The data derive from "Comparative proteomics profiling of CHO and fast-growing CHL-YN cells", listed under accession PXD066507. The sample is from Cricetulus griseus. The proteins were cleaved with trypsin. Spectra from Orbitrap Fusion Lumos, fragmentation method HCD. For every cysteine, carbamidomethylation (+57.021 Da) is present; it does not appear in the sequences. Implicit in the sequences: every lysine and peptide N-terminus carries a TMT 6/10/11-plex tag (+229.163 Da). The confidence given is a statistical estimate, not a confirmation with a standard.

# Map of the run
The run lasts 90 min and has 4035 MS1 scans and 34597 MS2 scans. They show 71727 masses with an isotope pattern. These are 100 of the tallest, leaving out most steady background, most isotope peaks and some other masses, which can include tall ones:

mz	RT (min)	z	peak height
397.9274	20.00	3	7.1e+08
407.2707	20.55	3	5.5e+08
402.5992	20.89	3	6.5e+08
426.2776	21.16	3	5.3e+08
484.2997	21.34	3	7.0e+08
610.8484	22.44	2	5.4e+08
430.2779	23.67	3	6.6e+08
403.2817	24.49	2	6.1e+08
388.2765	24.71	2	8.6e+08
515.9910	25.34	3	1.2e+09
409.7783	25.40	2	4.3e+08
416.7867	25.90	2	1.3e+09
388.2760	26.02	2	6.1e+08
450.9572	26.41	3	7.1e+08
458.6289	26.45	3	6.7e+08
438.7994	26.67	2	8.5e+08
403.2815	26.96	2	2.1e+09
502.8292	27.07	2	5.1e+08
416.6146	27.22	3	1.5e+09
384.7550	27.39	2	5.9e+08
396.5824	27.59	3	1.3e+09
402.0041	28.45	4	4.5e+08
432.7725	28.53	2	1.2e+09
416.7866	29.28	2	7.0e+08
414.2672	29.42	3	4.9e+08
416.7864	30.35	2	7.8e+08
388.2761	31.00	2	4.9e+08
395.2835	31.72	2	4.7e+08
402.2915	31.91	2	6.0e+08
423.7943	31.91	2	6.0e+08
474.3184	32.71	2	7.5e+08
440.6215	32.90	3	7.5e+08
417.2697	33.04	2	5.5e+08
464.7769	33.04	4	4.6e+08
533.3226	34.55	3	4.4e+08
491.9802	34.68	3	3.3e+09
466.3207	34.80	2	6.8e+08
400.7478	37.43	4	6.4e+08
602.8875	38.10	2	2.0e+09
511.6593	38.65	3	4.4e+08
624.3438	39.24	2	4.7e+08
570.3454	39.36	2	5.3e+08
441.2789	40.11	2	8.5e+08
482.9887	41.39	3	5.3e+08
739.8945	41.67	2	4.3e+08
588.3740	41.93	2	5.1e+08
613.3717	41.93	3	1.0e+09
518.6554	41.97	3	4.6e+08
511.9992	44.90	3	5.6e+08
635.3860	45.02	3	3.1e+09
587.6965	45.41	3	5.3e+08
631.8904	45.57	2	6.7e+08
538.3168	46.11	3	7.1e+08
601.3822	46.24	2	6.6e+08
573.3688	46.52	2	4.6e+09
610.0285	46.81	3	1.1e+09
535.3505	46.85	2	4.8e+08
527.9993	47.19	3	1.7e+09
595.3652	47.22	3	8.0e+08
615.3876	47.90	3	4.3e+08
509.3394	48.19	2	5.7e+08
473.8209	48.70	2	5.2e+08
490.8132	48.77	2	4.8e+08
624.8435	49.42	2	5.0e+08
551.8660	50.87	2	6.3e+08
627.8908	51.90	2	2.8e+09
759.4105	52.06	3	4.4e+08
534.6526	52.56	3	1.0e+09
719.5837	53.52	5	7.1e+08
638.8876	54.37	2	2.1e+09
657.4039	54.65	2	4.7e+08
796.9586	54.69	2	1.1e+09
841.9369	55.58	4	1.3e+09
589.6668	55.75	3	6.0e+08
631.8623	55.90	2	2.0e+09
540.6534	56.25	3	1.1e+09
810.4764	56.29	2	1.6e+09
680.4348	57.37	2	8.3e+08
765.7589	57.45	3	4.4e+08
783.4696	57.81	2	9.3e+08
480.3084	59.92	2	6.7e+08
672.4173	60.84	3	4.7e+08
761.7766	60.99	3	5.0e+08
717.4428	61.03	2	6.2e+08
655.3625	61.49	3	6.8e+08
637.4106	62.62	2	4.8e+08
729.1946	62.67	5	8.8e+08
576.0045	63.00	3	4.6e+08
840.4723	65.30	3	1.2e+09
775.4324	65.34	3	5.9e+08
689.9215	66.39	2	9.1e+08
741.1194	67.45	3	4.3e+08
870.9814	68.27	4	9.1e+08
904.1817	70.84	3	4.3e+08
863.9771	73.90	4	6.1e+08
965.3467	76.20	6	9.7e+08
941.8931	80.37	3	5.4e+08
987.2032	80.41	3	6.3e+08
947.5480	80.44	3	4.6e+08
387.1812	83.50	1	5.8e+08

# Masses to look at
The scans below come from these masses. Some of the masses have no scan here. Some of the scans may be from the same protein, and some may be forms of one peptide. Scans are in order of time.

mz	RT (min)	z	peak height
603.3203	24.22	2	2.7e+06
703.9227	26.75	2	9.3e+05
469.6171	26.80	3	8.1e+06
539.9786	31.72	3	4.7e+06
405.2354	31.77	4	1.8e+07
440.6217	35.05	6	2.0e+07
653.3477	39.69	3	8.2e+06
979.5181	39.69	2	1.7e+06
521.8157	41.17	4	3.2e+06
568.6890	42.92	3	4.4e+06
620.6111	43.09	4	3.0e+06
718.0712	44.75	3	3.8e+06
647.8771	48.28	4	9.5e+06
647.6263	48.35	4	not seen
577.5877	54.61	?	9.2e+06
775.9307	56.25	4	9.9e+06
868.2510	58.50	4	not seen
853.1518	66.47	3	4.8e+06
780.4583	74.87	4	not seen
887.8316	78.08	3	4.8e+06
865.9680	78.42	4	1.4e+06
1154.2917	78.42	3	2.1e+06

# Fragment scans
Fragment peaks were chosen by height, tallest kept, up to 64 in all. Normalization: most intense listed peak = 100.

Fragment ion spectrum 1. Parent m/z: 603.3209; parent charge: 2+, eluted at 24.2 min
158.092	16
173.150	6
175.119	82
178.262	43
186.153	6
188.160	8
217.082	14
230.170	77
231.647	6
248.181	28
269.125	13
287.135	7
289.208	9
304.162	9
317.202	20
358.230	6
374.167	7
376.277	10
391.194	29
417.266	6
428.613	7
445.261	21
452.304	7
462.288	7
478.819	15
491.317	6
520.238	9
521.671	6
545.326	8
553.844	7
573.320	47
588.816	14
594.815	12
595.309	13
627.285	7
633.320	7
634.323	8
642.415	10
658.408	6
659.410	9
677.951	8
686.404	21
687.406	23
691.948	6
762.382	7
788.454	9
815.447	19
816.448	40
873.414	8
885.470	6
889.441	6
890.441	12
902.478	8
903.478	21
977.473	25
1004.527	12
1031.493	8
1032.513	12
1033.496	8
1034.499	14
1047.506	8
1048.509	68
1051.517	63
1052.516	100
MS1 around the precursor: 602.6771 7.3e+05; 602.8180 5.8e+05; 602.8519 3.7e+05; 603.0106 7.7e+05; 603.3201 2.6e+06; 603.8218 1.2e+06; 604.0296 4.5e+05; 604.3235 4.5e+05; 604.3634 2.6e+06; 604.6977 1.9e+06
Candidate sequences:
- SQQLESER - very high, 99%
Protein: Myosin-15-like protein (H671_4g11865, A0A061I5I0)
Ion assignments: {"y1-17": 158.092, "y1": 175.119, "tag ion": 230.170, "y2-17": 287.135, "a1": 289.208, "y2": 304.162, "b1": 317.202, "y3-17": 374.167, "y3": 391.194, "a2": 417.266, "b2": 445.261, "y4": 520.238, "a3": 545.326, "b3": 573.320, "y5": 633.320, "a4": 658.408, "b4": 686.404, "b5": 815.447, "y7": 889.441, "b6": 902.478}

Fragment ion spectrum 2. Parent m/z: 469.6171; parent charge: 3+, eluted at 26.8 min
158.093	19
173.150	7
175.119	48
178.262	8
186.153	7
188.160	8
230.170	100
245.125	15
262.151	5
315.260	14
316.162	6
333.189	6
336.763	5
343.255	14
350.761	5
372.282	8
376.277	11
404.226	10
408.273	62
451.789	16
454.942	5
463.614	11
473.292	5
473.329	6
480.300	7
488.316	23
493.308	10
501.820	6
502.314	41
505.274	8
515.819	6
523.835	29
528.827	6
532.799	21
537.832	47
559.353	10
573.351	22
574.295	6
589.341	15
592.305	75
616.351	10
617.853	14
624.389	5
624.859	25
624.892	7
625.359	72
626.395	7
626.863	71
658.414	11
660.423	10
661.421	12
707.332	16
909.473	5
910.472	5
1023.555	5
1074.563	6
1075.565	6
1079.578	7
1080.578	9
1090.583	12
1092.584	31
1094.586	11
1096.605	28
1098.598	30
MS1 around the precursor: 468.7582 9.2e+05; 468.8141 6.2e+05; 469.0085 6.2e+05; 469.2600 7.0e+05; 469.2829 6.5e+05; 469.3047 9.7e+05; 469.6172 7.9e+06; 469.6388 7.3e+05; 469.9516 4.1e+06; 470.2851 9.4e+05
Candidate sequences:
- IKDSTAASR - very high, 99%
Protein: Phosphatidylinositol-binding clathrin assembly protein (H671_3g9101, A0A061I9Y3)
Ion assignments: {"y1-17": 158.093, "y1": 175.119, "tag ion": 230.170, "y2-17": 245.125, "y2": 262.151, "a1": 315.260, "y3-17": 316.162, "y3": 333.189, "b1": 343.255, "b2(2+)": 350.761, "y4": 404.226, "b3(2+)": 408.273, "b4(2+)": 451.789, "precursor-18(3+)": 463.614, "KD internal": 473.292, "b5-18(2+)": 493.308, "b5(2+)": 502.314, "y5": 505.274, "b6-18(2+)": 528.827, "y8(2+)": 532.799, "b6(2+)": 537.832, "b7(2+)": 573.351, "y6-18": 574.295, "y6": 592.305, "y7": 707.332}

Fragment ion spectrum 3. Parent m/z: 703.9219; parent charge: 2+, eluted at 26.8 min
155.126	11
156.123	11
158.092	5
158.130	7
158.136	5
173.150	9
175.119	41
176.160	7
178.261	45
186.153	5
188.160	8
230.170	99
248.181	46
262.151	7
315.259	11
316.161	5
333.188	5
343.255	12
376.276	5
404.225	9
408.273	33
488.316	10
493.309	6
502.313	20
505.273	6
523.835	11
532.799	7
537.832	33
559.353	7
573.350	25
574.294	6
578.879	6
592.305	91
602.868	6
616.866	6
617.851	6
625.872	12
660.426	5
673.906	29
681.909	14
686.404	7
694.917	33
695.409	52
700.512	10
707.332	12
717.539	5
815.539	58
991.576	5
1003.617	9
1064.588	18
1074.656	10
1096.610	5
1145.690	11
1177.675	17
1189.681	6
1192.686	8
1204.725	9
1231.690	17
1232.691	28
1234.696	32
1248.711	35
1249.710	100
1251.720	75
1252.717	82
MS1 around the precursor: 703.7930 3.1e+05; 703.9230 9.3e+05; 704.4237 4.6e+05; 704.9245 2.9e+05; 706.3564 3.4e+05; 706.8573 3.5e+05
The same neutral mass as scan 2, in a different charge state and at about the same time. Shared peaks include scan 2's y1, y2, y3, y4, y5, y6, y7 and y8(2+).
Candidate sequences:
- IKDSTAASR - very high, 99%
Protein: Phosphatidylinositol-binding clathrin assembly protein (H671_3g9101, A0A061I9Y3)
Ion assignments: {"y1-17": 158.092, "y1": 175.119, "tag ion": 230.170, "y2": 262.151, "a1": 315.259, "y3-17": 316.161, "y3": 333.188, "b1": 343.255, "y4": 404.225, "b5-18(2+)": 493.309, "b5(2+)": 502.313, "y5": 505.273, "y8(2+)": 532.799, "b6(2+)": 537.832, "b7(2+)": 573.350, "y6-18": 574.294, "y6": 592.305, "b8(2+)": 616.866, "precursor-18(2+)": 694.917, "precursor-17(2+)": 695.409, "b2": 700.512, "y7": 707.332, "b3": 815.539, "b5": 1003.617, "y8": 1064.588, "b6": 1074.656, "b7": 1145.690}

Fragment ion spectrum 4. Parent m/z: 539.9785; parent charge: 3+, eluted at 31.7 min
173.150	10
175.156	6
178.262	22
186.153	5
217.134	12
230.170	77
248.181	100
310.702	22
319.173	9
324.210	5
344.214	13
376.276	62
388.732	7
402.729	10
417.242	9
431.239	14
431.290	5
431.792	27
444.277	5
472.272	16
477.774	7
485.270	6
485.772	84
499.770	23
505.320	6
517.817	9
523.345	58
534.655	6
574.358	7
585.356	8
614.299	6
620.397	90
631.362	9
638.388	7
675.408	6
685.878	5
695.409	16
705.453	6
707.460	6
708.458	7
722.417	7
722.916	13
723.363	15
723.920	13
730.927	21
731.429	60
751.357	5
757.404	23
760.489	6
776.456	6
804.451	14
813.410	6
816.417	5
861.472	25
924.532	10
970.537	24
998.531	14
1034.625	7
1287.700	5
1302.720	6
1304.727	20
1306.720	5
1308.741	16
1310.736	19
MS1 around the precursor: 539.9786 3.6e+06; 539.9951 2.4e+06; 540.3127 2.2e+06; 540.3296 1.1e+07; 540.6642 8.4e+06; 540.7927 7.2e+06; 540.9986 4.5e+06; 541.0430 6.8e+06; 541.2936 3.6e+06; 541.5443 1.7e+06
Candidate sequences:
- RPHHWPAMK - high, 90%
Protein: Plexin domain-containing protein 1 (I79_005712, G3H5W7)
Ion assignments: {"y1": 376.276, "y5(2+)": 431.239, "y6(2+)": 499.770, "y4": 675.408, "y5": 861.472, "y6": 998.531}

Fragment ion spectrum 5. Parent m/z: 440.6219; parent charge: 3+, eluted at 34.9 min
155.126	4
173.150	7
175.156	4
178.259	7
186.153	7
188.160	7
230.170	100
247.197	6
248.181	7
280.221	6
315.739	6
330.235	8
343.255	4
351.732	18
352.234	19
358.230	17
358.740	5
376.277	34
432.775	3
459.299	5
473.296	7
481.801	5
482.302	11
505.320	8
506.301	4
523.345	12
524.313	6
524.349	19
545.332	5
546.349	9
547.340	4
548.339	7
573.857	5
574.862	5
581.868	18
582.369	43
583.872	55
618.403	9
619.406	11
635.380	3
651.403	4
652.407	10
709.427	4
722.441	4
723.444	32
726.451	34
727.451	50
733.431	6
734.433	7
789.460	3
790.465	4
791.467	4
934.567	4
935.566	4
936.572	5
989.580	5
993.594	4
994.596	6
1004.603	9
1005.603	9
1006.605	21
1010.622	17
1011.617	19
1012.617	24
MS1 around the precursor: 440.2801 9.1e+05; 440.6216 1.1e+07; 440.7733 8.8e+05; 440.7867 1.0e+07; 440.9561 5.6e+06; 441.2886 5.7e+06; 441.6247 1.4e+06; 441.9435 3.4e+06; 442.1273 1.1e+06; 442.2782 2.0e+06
Candidate sequences: no confident match

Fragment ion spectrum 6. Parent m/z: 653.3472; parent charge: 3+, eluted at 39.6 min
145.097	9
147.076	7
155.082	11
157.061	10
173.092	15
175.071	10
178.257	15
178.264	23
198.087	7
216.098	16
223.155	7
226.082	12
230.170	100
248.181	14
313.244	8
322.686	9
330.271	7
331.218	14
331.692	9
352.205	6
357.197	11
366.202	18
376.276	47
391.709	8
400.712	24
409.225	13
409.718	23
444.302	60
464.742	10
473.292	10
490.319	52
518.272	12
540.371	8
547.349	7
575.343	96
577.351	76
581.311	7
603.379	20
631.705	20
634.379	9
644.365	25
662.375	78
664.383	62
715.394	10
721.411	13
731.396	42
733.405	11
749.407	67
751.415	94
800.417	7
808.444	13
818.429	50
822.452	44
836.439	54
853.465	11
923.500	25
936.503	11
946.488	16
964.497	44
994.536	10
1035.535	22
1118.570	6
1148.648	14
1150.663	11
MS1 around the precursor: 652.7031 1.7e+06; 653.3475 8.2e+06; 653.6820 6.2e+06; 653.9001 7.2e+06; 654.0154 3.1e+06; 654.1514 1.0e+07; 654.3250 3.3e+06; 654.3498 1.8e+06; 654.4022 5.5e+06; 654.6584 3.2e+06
Candidate sequences:
- TLMSSSQATASSSNK - very high, 99%
Protein: Proteasome adapter and scaffold protein ECM29 (Ecpas, A0A9J7JAL6)
Ion assignments: {"AT-28 internal": 145.097, "SS-28 internal": 147.076, "AT-18 internal": 155.082, "SS-18 internal": 157.061, "AT internal": 173.092, "SS internal": 175.071, "SQ-18 internal": 198.087, "SQ internal": 216.098, "tag ion": 230.170, "b1": 331.218, "y1": 376.276, "b2": 444.302, "y2-17": 473.292, "y2": 490.319, "a3": 547.349, "b3": 575.343, "y3": 577.351, "a4": 634.379, "b4-18": 644.365, "b4": 662.375, "y4": 664.383, "a5": 721.411, "b5-18": 731.396, "y5-18": 733.405, "b5": 749.407, "y5": 751.415, "a6": 808.444, "b6-18": 818.429, "y6": 822.452, "b6": 836.439, "y7": 923.500, "a7": 936.503, "b7-18": 946.488, "b7": 964.497, "y8": 994.536, "b8": 1035.535, "b9-18": 1118.570}

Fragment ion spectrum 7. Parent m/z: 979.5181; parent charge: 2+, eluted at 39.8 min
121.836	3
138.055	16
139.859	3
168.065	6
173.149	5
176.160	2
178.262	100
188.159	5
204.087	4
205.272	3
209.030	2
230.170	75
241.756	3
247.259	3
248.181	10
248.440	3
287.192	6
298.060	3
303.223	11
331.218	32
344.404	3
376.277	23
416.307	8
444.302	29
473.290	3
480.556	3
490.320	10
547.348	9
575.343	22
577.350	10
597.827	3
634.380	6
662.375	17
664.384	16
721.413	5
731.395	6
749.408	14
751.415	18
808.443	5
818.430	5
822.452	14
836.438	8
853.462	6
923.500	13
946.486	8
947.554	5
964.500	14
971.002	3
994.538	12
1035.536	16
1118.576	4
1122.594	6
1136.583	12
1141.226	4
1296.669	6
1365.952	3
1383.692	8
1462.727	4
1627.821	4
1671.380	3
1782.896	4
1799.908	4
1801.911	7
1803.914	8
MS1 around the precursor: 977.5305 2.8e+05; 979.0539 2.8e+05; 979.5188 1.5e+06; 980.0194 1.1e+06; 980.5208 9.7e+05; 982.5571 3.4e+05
The same neutral mass as scan 6, in a different charge state and at about the same time. Recurring here: that scan's y1, y2, y3, y4, y5, y6, y7 and y8.
Candidate sequences:
- TLMSSSQATASSSNK - very high, 99%
Protein: Proteasome adapter and scaffold protein ECM29 (Ecpas, A0A9J7JAL6)
Ion assignments: {"tag ion": 230.170, "a1": 303.223, "b1": 331.218, "y1": 376.277, "a2": 416.307, "b2": 444.302, "y2-17": 473.290, "y2": 490.320, "a3": 547.348, "b3": 575.343, "y3": 577.350, "a4": 634.380, "b4": 662.375, "y4": 664.384, "a5": 721.413, "b5-18": 731.395, "b5": 749.408, "y5": 751.415, "a6": 808.443, "b6-18": 818.430, "y6": 822.452, "b6": 836.438, "y7": 923.500, "b7-18": 946.486, "b7": 964.500, "precursor-17(2+)": 971.002, "y8": 994.538, "b8": 1035.536, "b9-18": 1118.576, "y9": 1122.594, "b9": 1136.583, "y11": 1296.669, "y12": 1383.692, "y14": 1627.821}

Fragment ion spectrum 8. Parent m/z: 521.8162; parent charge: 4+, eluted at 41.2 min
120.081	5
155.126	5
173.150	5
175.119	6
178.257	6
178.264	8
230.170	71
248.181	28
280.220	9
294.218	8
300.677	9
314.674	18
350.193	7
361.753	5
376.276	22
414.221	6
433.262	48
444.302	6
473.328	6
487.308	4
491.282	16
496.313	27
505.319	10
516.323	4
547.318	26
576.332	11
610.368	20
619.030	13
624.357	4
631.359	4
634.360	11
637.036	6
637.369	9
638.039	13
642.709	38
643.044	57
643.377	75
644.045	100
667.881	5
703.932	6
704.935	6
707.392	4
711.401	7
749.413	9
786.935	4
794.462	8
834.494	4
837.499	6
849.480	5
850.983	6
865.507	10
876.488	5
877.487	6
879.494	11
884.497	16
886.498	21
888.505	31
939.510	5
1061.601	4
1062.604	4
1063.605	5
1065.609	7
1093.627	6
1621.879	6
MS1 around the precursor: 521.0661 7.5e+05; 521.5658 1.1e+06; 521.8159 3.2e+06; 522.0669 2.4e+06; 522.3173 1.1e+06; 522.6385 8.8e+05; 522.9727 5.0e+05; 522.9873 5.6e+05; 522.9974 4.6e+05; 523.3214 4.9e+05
Candidate sequences:
- KYDLDKEEK - very high, 99%
Protein: M-phase phosphoprotein 8 (I79_008513, G3HDG7)
Ion assignments: {"tag ion": 230.170, "b1(2+)": 294.218, "y1": 376.276, "b3(2+)": 433.262, "y2-18": 487.308, "y4(2+)": 496.313, "y2": 505.319, "b5(2+)": 547.318, "y6(2+)": 610.368, "y3": 634.360, "y7(2+)": 667.881, "y8(2+)": 749.413, "b5": 1093.627}

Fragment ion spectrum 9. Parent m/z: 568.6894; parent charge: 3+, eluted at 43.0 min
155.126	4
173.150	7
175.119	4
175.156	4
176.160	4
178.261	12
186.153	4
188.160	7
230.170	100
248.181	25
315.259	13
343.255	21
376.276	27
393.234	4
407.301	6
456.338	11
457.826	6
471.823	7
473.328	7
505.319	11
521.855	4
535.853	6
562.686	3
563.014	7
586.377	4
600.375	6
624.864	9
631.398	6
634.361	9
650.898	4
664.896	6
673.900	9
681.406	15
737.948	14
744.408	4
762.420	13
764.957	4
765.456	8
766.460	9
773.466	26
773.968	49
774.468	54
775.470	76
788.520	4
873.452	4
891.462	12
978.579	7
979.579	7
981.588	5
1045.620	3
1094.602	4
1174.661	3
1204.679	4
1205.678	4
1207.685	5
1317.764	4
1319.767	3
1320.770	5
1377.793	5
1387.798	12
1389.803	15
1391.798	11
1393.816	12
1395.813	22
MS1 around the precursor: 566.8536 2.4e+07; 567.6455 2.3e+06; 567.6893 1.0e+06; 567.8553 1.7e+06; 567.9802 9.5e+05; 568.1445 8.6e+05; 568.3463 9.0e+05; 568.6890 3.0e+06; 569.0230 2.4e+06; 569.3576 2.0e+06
Candidate sequences:
- LLKEQEEK - very high, 99%
Protein: RNA polymerase-associated protein CTR9 homolog (Ctr9, G3HYL1)
Ion assignments: {"tag ion": 230.170, "a1": 315.259, "b1": 343.255, "y1": 376.276, "b3(2+)": 407.301, "b2": 456.338, "b4(2+)": 471.823, "y2": 505.319, "b5(2+)": 535.853, "precursor-18(3+)": 562.686, "precursor-17(3+)": 563.014, "b6(2+)": 600.375, "y6(2+)": 624.864, "y3": 634.361, "b7(2+)": 664.896, "y7(2+)": 681.406, "y4-18": 744.408, "y4": 762.420, "y5-18": 873.452, "y5": 891.462}

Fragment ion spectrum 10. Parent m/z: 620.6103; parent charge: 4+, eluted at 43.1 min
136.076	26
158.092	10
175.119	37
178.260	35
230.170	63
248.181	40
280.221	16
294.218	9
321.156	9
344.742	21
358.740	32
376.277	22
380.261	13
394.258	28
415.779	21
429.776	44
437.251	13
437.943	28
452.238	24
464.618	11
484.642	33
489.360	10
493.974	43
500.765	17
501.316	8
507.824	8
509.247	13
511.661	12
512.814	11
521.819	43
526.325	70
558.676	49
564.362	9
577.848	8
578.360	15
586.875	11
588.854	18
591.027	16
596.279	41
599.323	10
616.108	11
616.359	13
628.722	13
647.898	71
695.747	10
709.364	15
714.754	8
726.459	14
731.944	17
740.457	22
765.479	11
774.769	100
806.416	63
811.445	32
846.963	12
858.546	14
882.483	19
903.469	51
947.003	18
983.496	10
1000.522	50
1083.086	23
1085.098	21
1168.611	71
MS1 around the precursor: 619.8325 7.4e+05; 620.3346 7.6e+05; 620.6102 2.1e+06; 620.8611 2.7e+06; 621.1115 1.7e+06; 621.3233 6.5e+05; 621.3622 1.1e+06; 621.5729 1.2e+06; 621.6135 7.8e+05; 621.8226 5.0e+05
Candidate sequences:
- KEAAPSLRPAPPPISGGGYR - very high, 99%
Protein: Fibrinogen beta chain (Fgb, A0A061ILB2)
Ion assignments: {"Imm-Y": 136.076, "y1-17": 158.092, "y1": 175.119, "tag ion": 230.170, "b1(2+)": 294.218, "y2-17": 321.156, "b2(2+)": 358.740, "b3(2+)": 394.258, "b4(2+)": 429.776, "b8(3+)": 437.943, "y9(2+)": 452.238, "b10(3+)": 493.974, "y10(2+)": 500.765, "y5": 509.247, "b6-18(2+)": 512.814, "b6(2+)": 521.819, "b11(3+)": 526.325, "b12(3+)": 558.676, "b7(2+)": 578.360, "b13(3+)": 591.027, "y6": 596.279, "precursor-18(4+)": 616.108, "precursor-17(4+)": 616.359, "b14(3+)": 628.722, "b8-17(2+)": 647.898, "b17(3+)": 695.747, "y7": 709.364, "b18(3+)": 714.754, "b10-17(2+)": 731.944, "b10(2+)": 740.457, "y8": 806.416, "y16(2+)": 811.445, "y17(2+)": 846.963, "b4": 858.546, "y18(2+)": 882.483, "y9": 903.469, "y19(2+)": 947.003, "y10-17": 983.496, "y10": 1000.522, "y12": 1168.611}

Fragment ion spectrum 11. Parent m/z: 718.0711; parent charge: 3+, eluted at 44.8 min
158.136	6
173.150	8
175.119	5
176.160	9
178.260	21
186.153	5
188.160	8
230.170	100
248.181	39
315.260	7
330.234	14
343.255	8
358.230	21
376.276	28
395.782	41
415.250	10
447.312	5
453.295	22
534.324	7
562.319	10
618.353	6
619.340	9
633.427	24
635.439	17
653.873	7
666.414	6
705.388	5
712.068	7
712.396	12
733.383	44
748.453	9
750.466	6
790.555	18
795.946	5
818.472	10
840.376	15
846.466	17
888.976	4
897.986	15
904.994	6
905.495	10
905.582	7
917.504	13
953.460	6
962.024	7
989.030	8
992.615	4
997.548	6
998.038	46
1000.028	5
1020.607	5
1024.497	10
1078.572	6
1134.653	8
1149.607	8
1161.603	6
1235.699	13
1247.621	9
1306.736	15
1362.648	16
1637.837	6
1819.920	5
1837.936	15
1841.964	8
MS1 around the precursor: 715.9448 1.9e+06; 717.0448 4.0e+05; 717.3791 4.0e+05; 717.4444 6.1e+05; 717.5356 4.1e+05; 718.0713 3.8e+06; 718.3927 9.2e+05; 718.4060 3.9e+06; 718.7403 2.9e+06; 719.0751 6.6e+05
Candidate sequences:
- QGFGNIATNDDGKK - very high, 99%
Protein: Fibrinogen beta chain (Fgb, A0A061ILB2)
Ion assignments: {"tag ion": 230.170, "a1": 330.234, "b1": 358.230, "y1": 376.276, "y3(2+)": 395.782, "b2": 415.250, "y4(2+)": 453.295, "a3": 534.324, "b3": 562.319, "y7(2+)": 618.353, "b4": 619.340, "y8(2+)": 653.873, "a5": 705.388, "precursor-18(3+)": 712.068, "precursor-17(3+)": 712.396, "b5": 733.383, "y3": 790.555, "y11(2+)": 795.946, "a6": 818.472, "b6": 846.466, "b13(2+)": 888.976, "y13(2+)": 897.986, "y4": 905.582, "b7": 917.504, "y5": 1020.607, "y6": 1134.653, "y7": 1235.699, "b10": 1247.621, "y8": 1306.736, "b11": 1362.648}

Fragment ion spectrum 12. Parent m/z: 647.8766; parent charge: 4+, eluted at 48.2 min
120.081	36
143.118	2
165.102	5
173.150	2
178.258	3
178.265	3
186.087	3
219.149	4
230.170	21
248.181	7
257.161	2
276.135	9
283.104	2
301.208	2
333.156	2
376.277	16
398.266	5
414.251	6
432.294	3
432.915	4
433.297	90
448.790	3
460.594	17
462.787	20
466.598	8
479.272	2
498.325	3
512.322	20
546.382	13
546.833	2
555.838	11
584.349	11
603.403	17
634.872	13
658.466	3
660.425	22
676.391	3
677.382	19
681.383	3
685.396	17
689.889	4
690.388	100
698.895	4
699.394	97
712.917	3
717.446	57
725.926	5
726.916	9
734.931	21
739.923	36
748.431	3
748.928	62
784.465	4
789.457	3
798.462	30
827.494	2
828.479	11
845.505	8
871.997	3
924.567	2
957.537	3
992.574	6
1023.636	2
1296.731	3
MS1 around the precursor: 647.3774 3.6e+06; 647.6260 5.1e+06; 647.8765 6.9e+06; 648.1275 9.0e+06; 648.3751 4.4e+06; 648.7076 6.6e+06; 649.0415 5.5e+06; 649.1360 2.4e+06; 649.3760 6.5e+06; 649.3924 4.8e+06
Candidate sequences:
- AKHEVSGETVVFQGGGLGK at M+1 - very high, 99%
Protein: Proteasome adapter and scaffold protein ECM29 (Ecpas, A0A9J7JAL6)
Ion assignments: {"Imm-F": 120.081, "QG internal": 186.087, "tag ion": 230.170, "FQ internal": 276.135, "b1": 301.208, "FQG internal": 333.156, "y1": 376.277, "b3(2+)": 398.266, "b8(3+)": 432.915, "y2": 433.297, "b4(2+)": 462.787, "b9(3+)": 466.598, "b5(2+)": 512.322, "y3": 546.382, "b6-18(2+)": 546.833, "b6(2+)": 555.838, "b7(2+)": 584.349, "y4": 603.403, "b2": 658.466, "y5": 660.425, "b9-18(2+)": 690.388, "b9(2+)": 699.394, "y6": 717.446, "b10-18(2+)": 739.923, "b10(2+)": 748.928, "b11-18(2+)": 789.457, "b11(2+)": 798.462, "y7-17": 828.479, "y7": 845.505, "b12(2+)": 871.997, "b4": 924.567, "y8": 992.574, "b5": 1023.636, "b8": 1296.731}

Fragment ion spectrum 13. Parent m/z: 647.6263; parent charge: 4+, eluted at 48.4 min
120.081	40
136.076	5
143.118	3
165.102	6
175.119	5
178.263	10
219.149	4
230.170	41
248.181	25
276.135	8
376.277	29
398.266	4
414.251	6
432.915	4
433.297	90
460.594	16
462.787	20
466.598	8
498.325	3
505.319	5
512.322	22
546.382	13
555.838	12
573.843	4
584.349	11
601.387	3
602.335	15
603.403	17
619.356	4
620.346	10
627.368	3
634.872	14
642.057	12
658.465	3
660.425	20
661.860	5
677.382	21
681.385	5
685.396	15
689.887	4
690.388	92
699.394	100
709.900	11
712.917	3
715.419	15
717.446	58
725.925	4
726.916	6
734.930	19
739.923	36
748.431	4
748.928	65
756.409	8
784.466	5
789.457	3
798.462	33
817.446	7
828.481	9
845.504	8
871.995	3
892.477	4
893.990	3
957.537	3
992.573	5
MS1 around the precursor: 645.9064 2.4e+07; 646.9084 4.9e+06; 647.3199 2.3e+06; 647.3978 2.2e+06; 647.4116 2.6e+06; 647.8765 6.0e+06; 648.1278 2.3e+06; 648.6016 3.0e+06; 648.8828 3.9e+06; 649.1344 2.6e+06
Candidate sequences:
- AKHEVSGETVVFQGGGLGK - very high, 99%
Protein: Proteasome adapter and scaffold protein ECM29 (Ecpas, A0A9J7JAL6)
Ion assignments: {"Imm-F": 120.081, "tag ion": 230.170, "FQ internal": 276.135, "y1": 376.277, "b3(2+)": 398.266, "b8(3+)": 432.915, "y2": 433.297, "b4(2+)": 462.787, "b9(3+)": 466.598, "b5(2+)": 512.322, "y3": 546.382, "b6(2+)": 555.838, "b7(2+)": 584.349, "y4": 603.403, "b2": 658.465, "y5": 660.425, "b9-18(2+)": 690.388, "b9(2+)": 699.394, "y6": 717.446, "b10-18(2+)": 739.923, "b10(2+)": 748.928, "b11-18(2+)": 789.457, "b11(2+)": 798.462, "y7-17": 828.481, "y7": 845.504, "b12(2+)": 871.995, "y8": 992.573}

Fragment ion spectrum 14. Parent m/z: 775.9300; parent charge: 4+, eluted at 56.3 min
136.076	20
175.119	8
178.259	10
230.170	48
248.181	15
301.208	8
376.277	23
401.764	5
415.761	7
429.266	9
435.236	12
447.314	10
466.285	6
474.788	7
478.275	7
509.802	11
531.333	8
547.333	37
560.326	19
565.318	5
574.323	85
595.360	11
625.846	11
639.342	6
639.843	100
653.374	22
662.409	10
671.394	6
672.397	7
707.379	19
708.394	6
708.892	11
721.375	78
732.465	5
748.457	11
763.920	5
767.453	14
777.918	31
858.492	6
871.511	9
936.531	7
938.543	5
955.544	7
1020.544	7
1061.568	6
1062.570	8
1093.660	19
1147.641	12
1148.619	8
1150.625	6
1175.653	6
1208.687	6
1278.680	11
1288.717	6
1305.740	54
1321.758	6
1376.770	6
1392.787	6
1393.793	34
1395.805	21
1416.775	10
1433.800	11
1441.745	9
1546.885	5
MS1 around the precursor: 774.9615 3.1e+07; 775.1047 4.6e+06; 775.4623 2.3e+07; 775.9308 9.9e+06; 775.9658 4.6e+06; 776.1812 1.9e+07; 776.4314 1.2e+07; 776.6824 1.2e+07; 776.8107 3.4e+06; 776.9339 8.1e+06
Candidate sequences:
- KGGETSEMYLIQPDTSIKPYR - very high, 99%
Protein: Fibrinogen beta chain (Fgb, A0A061ILB2)
Ion assignments: {"Imm-Y": 136.076, "y1": 175.119, "tag ion": 230.170, "b4(2+)": 415.761, "y3": 435.236, "b5(2+)": 466.285, "b6(2+)": 509.802, "y7(2+)": 547.333, "b7-18(2+)": 565.318, "b7(2+)": 574.323, "b8(2+)": 639.843, "y9(2+)": 653.374, "y10-18(2+)": 708.394, "y10-17(2+)": 708.892, "b9(2+)": 721.375, "b10(2+)": 777.918, "PDTSIK internal": 871.511, "y7": 1093.660, "b7": 1147.641, "y8": 1208.687, "b8": 1278.680, "y9-17": 1288.717, "y9": 1305.740, "y10-17": 1416.775, "y10": 1433.800, "b9": 1441.745, "y11": 1546.885}

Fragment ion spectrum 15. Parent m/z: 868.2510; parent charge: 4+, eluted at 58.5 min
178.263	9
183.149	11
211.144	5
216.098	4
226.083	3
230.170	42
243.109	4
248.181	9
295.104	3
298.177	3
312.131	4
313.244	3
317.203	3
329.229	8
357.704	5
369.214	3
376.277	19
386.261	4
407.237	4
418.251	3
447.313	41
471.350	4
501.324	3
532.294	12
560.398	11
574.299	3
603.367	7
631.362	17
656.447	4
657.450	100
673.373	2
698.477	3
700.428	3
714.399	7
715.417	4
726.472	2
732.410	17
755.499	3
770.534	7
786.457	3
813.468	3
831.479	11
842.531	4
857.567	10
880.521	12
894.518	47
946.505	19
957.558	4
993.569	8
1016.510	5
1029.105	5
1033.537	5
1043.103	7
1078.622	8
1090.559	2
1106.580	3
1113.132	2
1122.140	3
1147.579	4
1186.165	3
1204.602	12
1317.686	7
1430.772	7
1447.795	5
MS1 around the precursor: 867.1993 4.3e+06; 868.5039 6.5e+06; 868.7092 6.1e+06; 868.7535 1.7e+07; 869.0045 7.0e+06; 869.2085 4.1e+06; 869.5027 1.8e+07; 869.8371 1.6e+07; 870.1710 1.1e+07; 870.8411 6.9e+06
Candidate sequences:
- STNVTVDSGGGLLKPTVASQNQSLPIAK - very high, 99%
Protein: Phosphatidylinositol-binding clathrin assembly protein (H671_3g9101, A0A061I9Y3)
Ion assignments: {"LP-28 internal": 183.149, "LP internal": 211.144, "TN internal": 216.098, "tag ion": 230.170, "QN internal": 243.109, "PTV internal": 298.177, "b1": 317.203, "y4(2+)": 329.229, "PTVA internal": 369.214, "y1": 376.277, "b2": 418.251, "y2": 447.313, "LK internal": 471.350, "b3": 532.294, "y3": 560.398, "a4": 603.367, "b4": 631.362, "y4": 657.450, "b5-18": 714.399, "b5": 732.410, "y5": 770.534, "b6-18": 813.468, "b6": 831.479, "y6": 857.567, "b14(2+)": 894.518, "b7": 946.505, "b16(2+)": 993.569, "b8-17": 1016.510, "b8": 1033.537, "b17(2+)": 1043.103, "b18(2+)": 1078.622, "b9": 1090.559, "b19-18(2+)": 1113.132, "b19(2+)": 1122.140, "b10": 1147.579, "b20(2+)": 1186.165, "b11": 1204.602, "b12": 1317.686, "b13": 1430.772}

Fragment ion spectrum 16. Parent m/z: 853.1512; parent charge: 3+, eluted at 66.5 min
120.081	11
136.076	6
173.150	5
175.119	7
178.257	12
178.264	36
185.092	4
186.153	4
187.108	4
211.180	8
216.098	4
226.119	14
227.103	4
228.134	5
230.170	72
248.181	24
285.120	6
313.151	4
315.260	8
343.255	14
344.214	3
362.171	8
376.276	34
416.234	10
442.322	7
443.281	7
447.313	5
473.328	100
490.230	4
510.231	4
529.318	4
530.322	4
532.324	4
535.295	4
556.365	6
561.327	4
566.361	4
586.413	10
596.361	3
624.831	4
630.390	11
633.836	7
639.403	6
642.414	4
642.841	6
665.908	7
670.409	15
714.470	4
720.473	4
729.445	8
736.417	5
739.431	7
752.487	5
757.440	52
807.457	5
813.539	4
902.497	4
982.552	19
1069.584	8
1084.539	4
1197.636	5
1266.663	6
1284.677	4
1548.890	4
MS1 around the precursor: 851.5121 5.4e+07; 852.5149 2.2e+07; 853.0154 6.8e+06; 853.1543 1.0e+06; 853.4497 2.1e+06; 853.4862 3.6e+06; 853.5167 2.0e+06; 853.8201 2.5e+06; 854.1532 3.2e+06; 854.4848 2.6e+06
Candidate sequences:
- LVNNSPQSQSVVFDVQIPK - very high, 99%
Protein: Inter-alpha trypsin inhibitor, heavy chain 2 (Itih2, A0A8C2N0F9)
Ion assignments: {"Imm-F": 120.081, "SP internal": 185.092, "SV internal": 187.108, "QS internal": 216.098, "PQ internal": 226.119, "VQ internal": 228.134, "tag ion": 230.170, "SPQ internal": 313.151, "a1": 315.260, "b1": 343.255, "VFD internal": 362.171, "y1": 376.276, "b2": 442.322, "y2": 473.328, "FDVQ internal": 490.230, "y7-18(2+)": 529.318, "b3": 556.365, "y3": 586.413, "a4": 642.414, "b4": 670.409, "y4": 714.470, "a5": 729.445, "y11-17(2+)": 736.417, "b5-18": 739.431, "b5": 757.440, "y5": 813.539, "b7": 982.552, "b8": 1069.584, "b9": 1197.636, "b10-18": 1266.663, "b10": 1284.677}

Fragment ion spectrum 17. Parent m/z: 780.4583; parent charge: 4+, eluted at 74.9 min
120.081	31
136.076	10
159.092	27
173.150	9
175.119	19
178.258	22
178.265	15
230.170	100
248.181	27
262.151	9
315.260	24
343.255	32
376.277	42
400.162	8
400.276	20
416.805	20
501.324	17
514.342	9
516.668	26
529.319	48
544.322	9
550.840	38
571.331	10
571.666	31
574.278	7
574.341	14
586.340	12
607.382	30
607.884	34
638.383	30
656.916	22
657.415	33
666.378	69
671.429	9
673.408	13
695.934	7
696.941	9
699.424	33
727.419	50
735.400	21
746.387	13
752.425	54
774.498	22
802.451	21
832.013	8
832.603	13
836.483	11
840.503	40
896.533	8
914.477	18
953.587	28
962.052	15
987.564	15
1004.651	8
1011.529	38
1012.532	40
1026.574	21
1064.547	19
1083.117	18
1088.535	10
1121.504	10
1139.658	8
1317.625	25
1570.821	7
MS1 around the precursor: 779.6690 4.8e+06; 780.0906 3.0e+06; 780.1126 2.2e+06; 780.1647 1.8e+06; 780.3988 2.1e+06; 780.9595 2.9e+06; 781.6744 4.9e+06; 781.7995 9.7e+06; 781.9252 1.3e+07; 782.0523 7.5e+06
Candidate sequences:
- IGPTELLIEMEDWKGDKVK at M+1 - very high, 98%
Protein: Fibrinogen beta chain (Fgb, A0A061ILB2)
Ion assignments: {"Imm-W": 159.092, "tag ion": 230.170, "a1": 315.260, "b1": 343.255, "y1": 376.277, "b2": 400.276, "y3(2+)": 416.805, "y7(3+)": 516.668, "a5": 699.424, "b5": 727.419, "y7(2+)": 774.498, "y8(2+)": 832.013, "y3": 832.603, "b6": 840.503, "y9(2+)": 896.533, "b7": 953.587, "y10(2+)": 962.052, "y5": 1004.651, "y11(2+)": 1026.574, "y12(2+)": 1083.117, "y13(2+)": 1139.658, "b12": 1570.821}

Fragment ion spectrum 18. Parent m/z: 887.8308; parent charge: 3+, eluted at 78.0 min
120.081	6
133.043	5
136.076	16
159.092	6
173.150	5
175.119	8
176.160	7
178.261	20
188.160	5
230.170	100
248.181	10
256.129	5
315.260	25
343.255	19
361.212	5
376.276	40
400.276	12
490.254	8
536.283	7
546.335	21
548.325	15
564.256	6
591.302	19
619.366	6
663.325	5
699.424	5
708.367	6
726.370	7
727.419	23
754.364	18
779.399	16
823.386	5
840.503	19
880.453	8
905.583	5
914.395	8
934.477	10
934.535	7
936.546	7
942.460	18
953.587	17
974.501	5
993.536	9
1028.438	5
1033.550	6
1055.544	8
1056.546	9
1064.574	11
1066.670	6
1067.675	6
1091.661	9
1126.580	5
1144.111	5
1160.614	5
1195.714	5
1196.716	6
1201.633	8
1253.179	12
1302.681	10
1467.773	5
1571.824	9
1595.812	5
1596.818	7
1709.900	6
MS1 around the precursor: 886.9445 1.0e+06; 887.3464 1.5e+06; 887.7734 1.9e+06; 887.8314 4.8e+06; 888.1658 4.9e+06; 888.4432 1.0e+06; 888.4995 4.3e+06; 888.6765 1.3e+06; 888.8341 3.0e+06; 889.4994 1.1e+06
Candidate sequences:
- IGPTELLIEMEDWKGDK - very high, 99%
Protein: Fibrinogen beta chain (Fgb, A0A061ILB2)
Ion assignments: {"Imm-W": 159.092, "tag ion": 230.170, "GPT internal": 256.129, "a1": 315.260, "b1": 343.255, "y1": 376.276, "b2": 400.276, "y5(2+)": 546.335, "y3": 548.325, "a5": 699.424, "b5": 727.419, "b6": 840.503, "y4": 905.583, "b7": 953.587, "b8": 1066.670, "b8 13C": 1067.675, "y5": 1091.661, "b9": 1195.714, "b9 13C": 1196.716, "y9": 1595.812, "y9 13C": 1596.818}

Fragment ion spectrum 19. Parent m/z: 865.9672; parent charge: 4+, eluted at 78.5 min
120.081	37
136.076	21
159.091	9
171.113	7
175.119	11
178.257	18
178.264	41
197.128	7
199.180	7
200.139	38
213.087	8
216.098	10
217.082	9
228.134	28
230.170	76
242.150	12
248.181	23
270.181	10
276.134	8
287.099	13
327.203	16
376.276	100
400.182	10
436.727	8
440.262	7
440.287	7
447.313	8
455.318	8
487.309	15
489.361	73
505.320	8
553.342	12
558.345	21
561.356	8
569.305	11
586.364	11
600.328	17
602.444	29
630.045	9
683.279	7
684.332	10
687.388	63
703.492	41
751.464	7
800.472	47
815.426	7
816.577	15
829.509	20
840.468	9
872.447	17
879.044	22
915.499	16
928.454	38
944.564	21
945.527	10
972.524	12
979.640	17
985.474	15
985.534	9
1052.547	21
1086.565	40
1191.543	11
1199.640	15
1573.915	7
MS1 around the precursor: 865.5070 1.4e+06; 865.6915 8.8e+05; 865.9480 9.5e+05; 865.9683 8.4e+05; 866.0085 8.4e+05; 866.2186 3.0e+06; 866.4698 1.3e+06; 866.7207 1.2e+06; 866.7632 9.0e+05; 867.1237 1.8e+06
Candidate sequences:
- ASVAELN(deam)GNIQSVSETSSTTFQYLTLLK - very high, 99%
Protein: Fibrinogen beta chain (Fgb, A0A061ILB2)
Ion assignments: {"Imm-F": 120.081, "Imm-Y": 136.076, "VA internal": 171.113, "NI-28 internal": 200.139, "QS internal": 216.098, "SE internal": 217.082, "NI internal": 228.134, "tag ion": 230.170, "IQ internal": 242.150, "FQ internal": 276.134, "N(deam)GN internal": 287.099, "y1": 376.276, "LN(deam)GN internal": 400.182, "b3": 487.309, "y2": 489.361, "b4": 558.345, "y3": 602.444, "b5": 687.388, "y4": 703.492, "b6": 800.472, "y5": 816.577, "b7": 915.499, "b8": 972.524, "y6": 979.640, "b9": 1086.565, "b10": 1199.640}

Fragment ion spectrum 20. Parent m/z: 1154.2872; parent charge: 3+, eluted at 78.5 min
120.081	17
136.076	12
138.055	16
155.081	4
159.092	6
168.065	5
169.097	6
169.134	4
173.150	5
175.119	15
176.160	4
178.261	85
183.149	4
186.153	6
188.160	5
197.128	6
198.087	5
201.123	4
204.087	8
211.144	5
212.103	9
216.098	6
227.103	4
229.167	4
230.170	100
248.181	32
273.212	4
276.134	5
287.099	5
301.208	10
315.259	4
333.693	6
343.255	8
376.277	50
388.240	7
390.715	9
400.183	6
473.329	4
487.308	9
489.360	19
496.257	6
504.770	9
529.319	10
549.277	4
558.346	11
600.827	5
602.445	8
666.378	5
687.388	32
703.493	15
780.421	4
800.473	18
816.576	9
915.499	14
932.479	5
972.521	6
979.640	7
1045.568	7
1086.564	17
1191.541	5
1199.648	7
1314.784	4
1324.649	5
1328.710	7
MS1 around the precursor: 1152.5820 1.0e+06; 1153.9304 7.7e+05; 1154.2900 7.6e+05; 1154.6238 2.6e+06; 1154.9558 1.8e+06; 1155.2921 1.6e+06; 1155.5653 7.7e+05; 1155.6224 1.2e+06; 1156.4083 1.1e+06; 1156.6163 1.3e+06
The same neutral mass as scan 19, in a different charge state and at about the same time. Recurring here: scan 19's b9, b10, y1, y2, y3, y4, y5 and y6.
Candidate sequences:
- ASVAELN(deam)GNIQSVSETSSTTFQYLTLLK - very high, 99%
Protein: Fibrinogen beta chain (Fgb, A0A061ILB2)
Ion assignments: {"Imm-F": 120.081, "Imm-Y": 136.076, "tag ion": 230.170, "a1": 273.212, "N(deam)GN internal": 287.099, "b1": 301.208, "y1": 376.277, "b2": 388.240, "LN(deam)GN internal": 400.183, "b3": 487.308, "y2": 489.360, "b4": 558.346, "y3": 602.445, "b5": 687.388, "y4": 703.493, "b6": 800.473, "y5": 816.576, "b7": 915.499, "b8": 972.521, "y6": 979.640, "b9": 1086.564, "b10": 1199.648}

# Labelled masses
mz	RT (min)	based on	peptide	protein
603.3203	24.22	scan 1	SQQLESER	Myosin-15-like protein (A0A061I5I0)
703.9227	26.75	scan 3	IKDSTAASR	Phosphatidylinositol-binding clathrin assembly protein (A0A061I9Y3)
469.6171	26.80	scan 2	IKDSTAASR	Phosphatidylinositol-binding clathrin assembly protein (A0A061I9Y3)
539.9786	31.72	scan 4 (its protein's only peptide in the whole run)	RPHHWPAMK	Plexin domain-containing protein 1 (G3H5W7) (rests on one peptide)
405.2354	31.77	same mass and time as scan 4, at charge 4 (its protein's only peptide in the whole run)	RPHHWPAMK	Plexin domain-containing protein 1 (G3H5W7) (rests on one peptide)
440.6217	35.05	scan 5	no label	-
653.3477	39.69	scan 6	TLMSSSQATASSSNK	Ecpas
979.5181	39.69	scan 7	TLMSSSQATASSSNK	Ecpas
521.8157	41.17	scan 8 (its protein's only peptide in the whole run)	KYDLDKEEK	M-phase phosphoprotein 8 (G3HDG7) (rests on one peptide)
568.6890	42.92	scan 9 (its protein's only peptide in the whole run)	LLKEQEEK	Ctr9 (rests on one peptide)
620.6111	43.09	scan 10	KEAAPSLRPAPPPISGGGYR	Fgb
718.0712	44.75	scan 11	QGFGNIATNDDGKK	Fgb
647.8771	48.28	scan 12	AKHEVSGETVVFQGGGLGK at M+1	Ecpas
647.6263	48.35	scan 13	AKHEVSGETVVFQGGGLGK	Ecpas
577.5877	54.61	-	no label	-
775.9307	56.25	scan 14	KGGETSEMYLIQPDTSIKPYR	Fgb
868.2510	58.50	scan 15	STNVTVDSGGGLLKPTVASQNQSLPIAK	Phosphatidylinositol-binding clathrin assembly protein (A0A061I9Y3)
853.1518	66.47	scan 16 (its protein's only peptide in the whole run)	LVNNSPQSQSVVFDVQIPK	Itih2 (rests on one peptide)
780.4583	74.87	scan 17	IGPTELLIEMEDWKGDKVK at M+1	Fgb
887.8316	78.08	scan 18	IGPTELLIEMEDWKGDK	Fgb
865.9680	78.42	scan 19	ASVAELN(deam)GNIQSVSETSSTTFQYLTLLK	Fgb
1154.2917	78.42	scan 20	ASVAELN(deam)GNIQSVSETSSTTFQYLTLLK	Fgb

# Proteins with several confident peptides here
- Scans 2, 3 and 15: 2 peptides of Phosphatidylinositol-binding clathrin assembly protein (H671_3g9101, A0A061I9Y3). These scans cover residues 290-298 and 497-524 of its 653 residues.
- Scans 6, 7, 12 and 13: 2 peptides of Proteasome adapter and scaffold protein ECM29 (Ecpas, A0A9J7JAL6). These scans cover residues 632-646 and 1038-1056 of its 1845 residues.
- Scans 10, 11, 14, 17, 18, 19 and 20: 6 peptides of Fibrinogen beta chain (Fgb, A0A061ILB2). These scans cover residues 41-60, 113-140, 235-255, 289-302 and 323-341 of its 479 residues.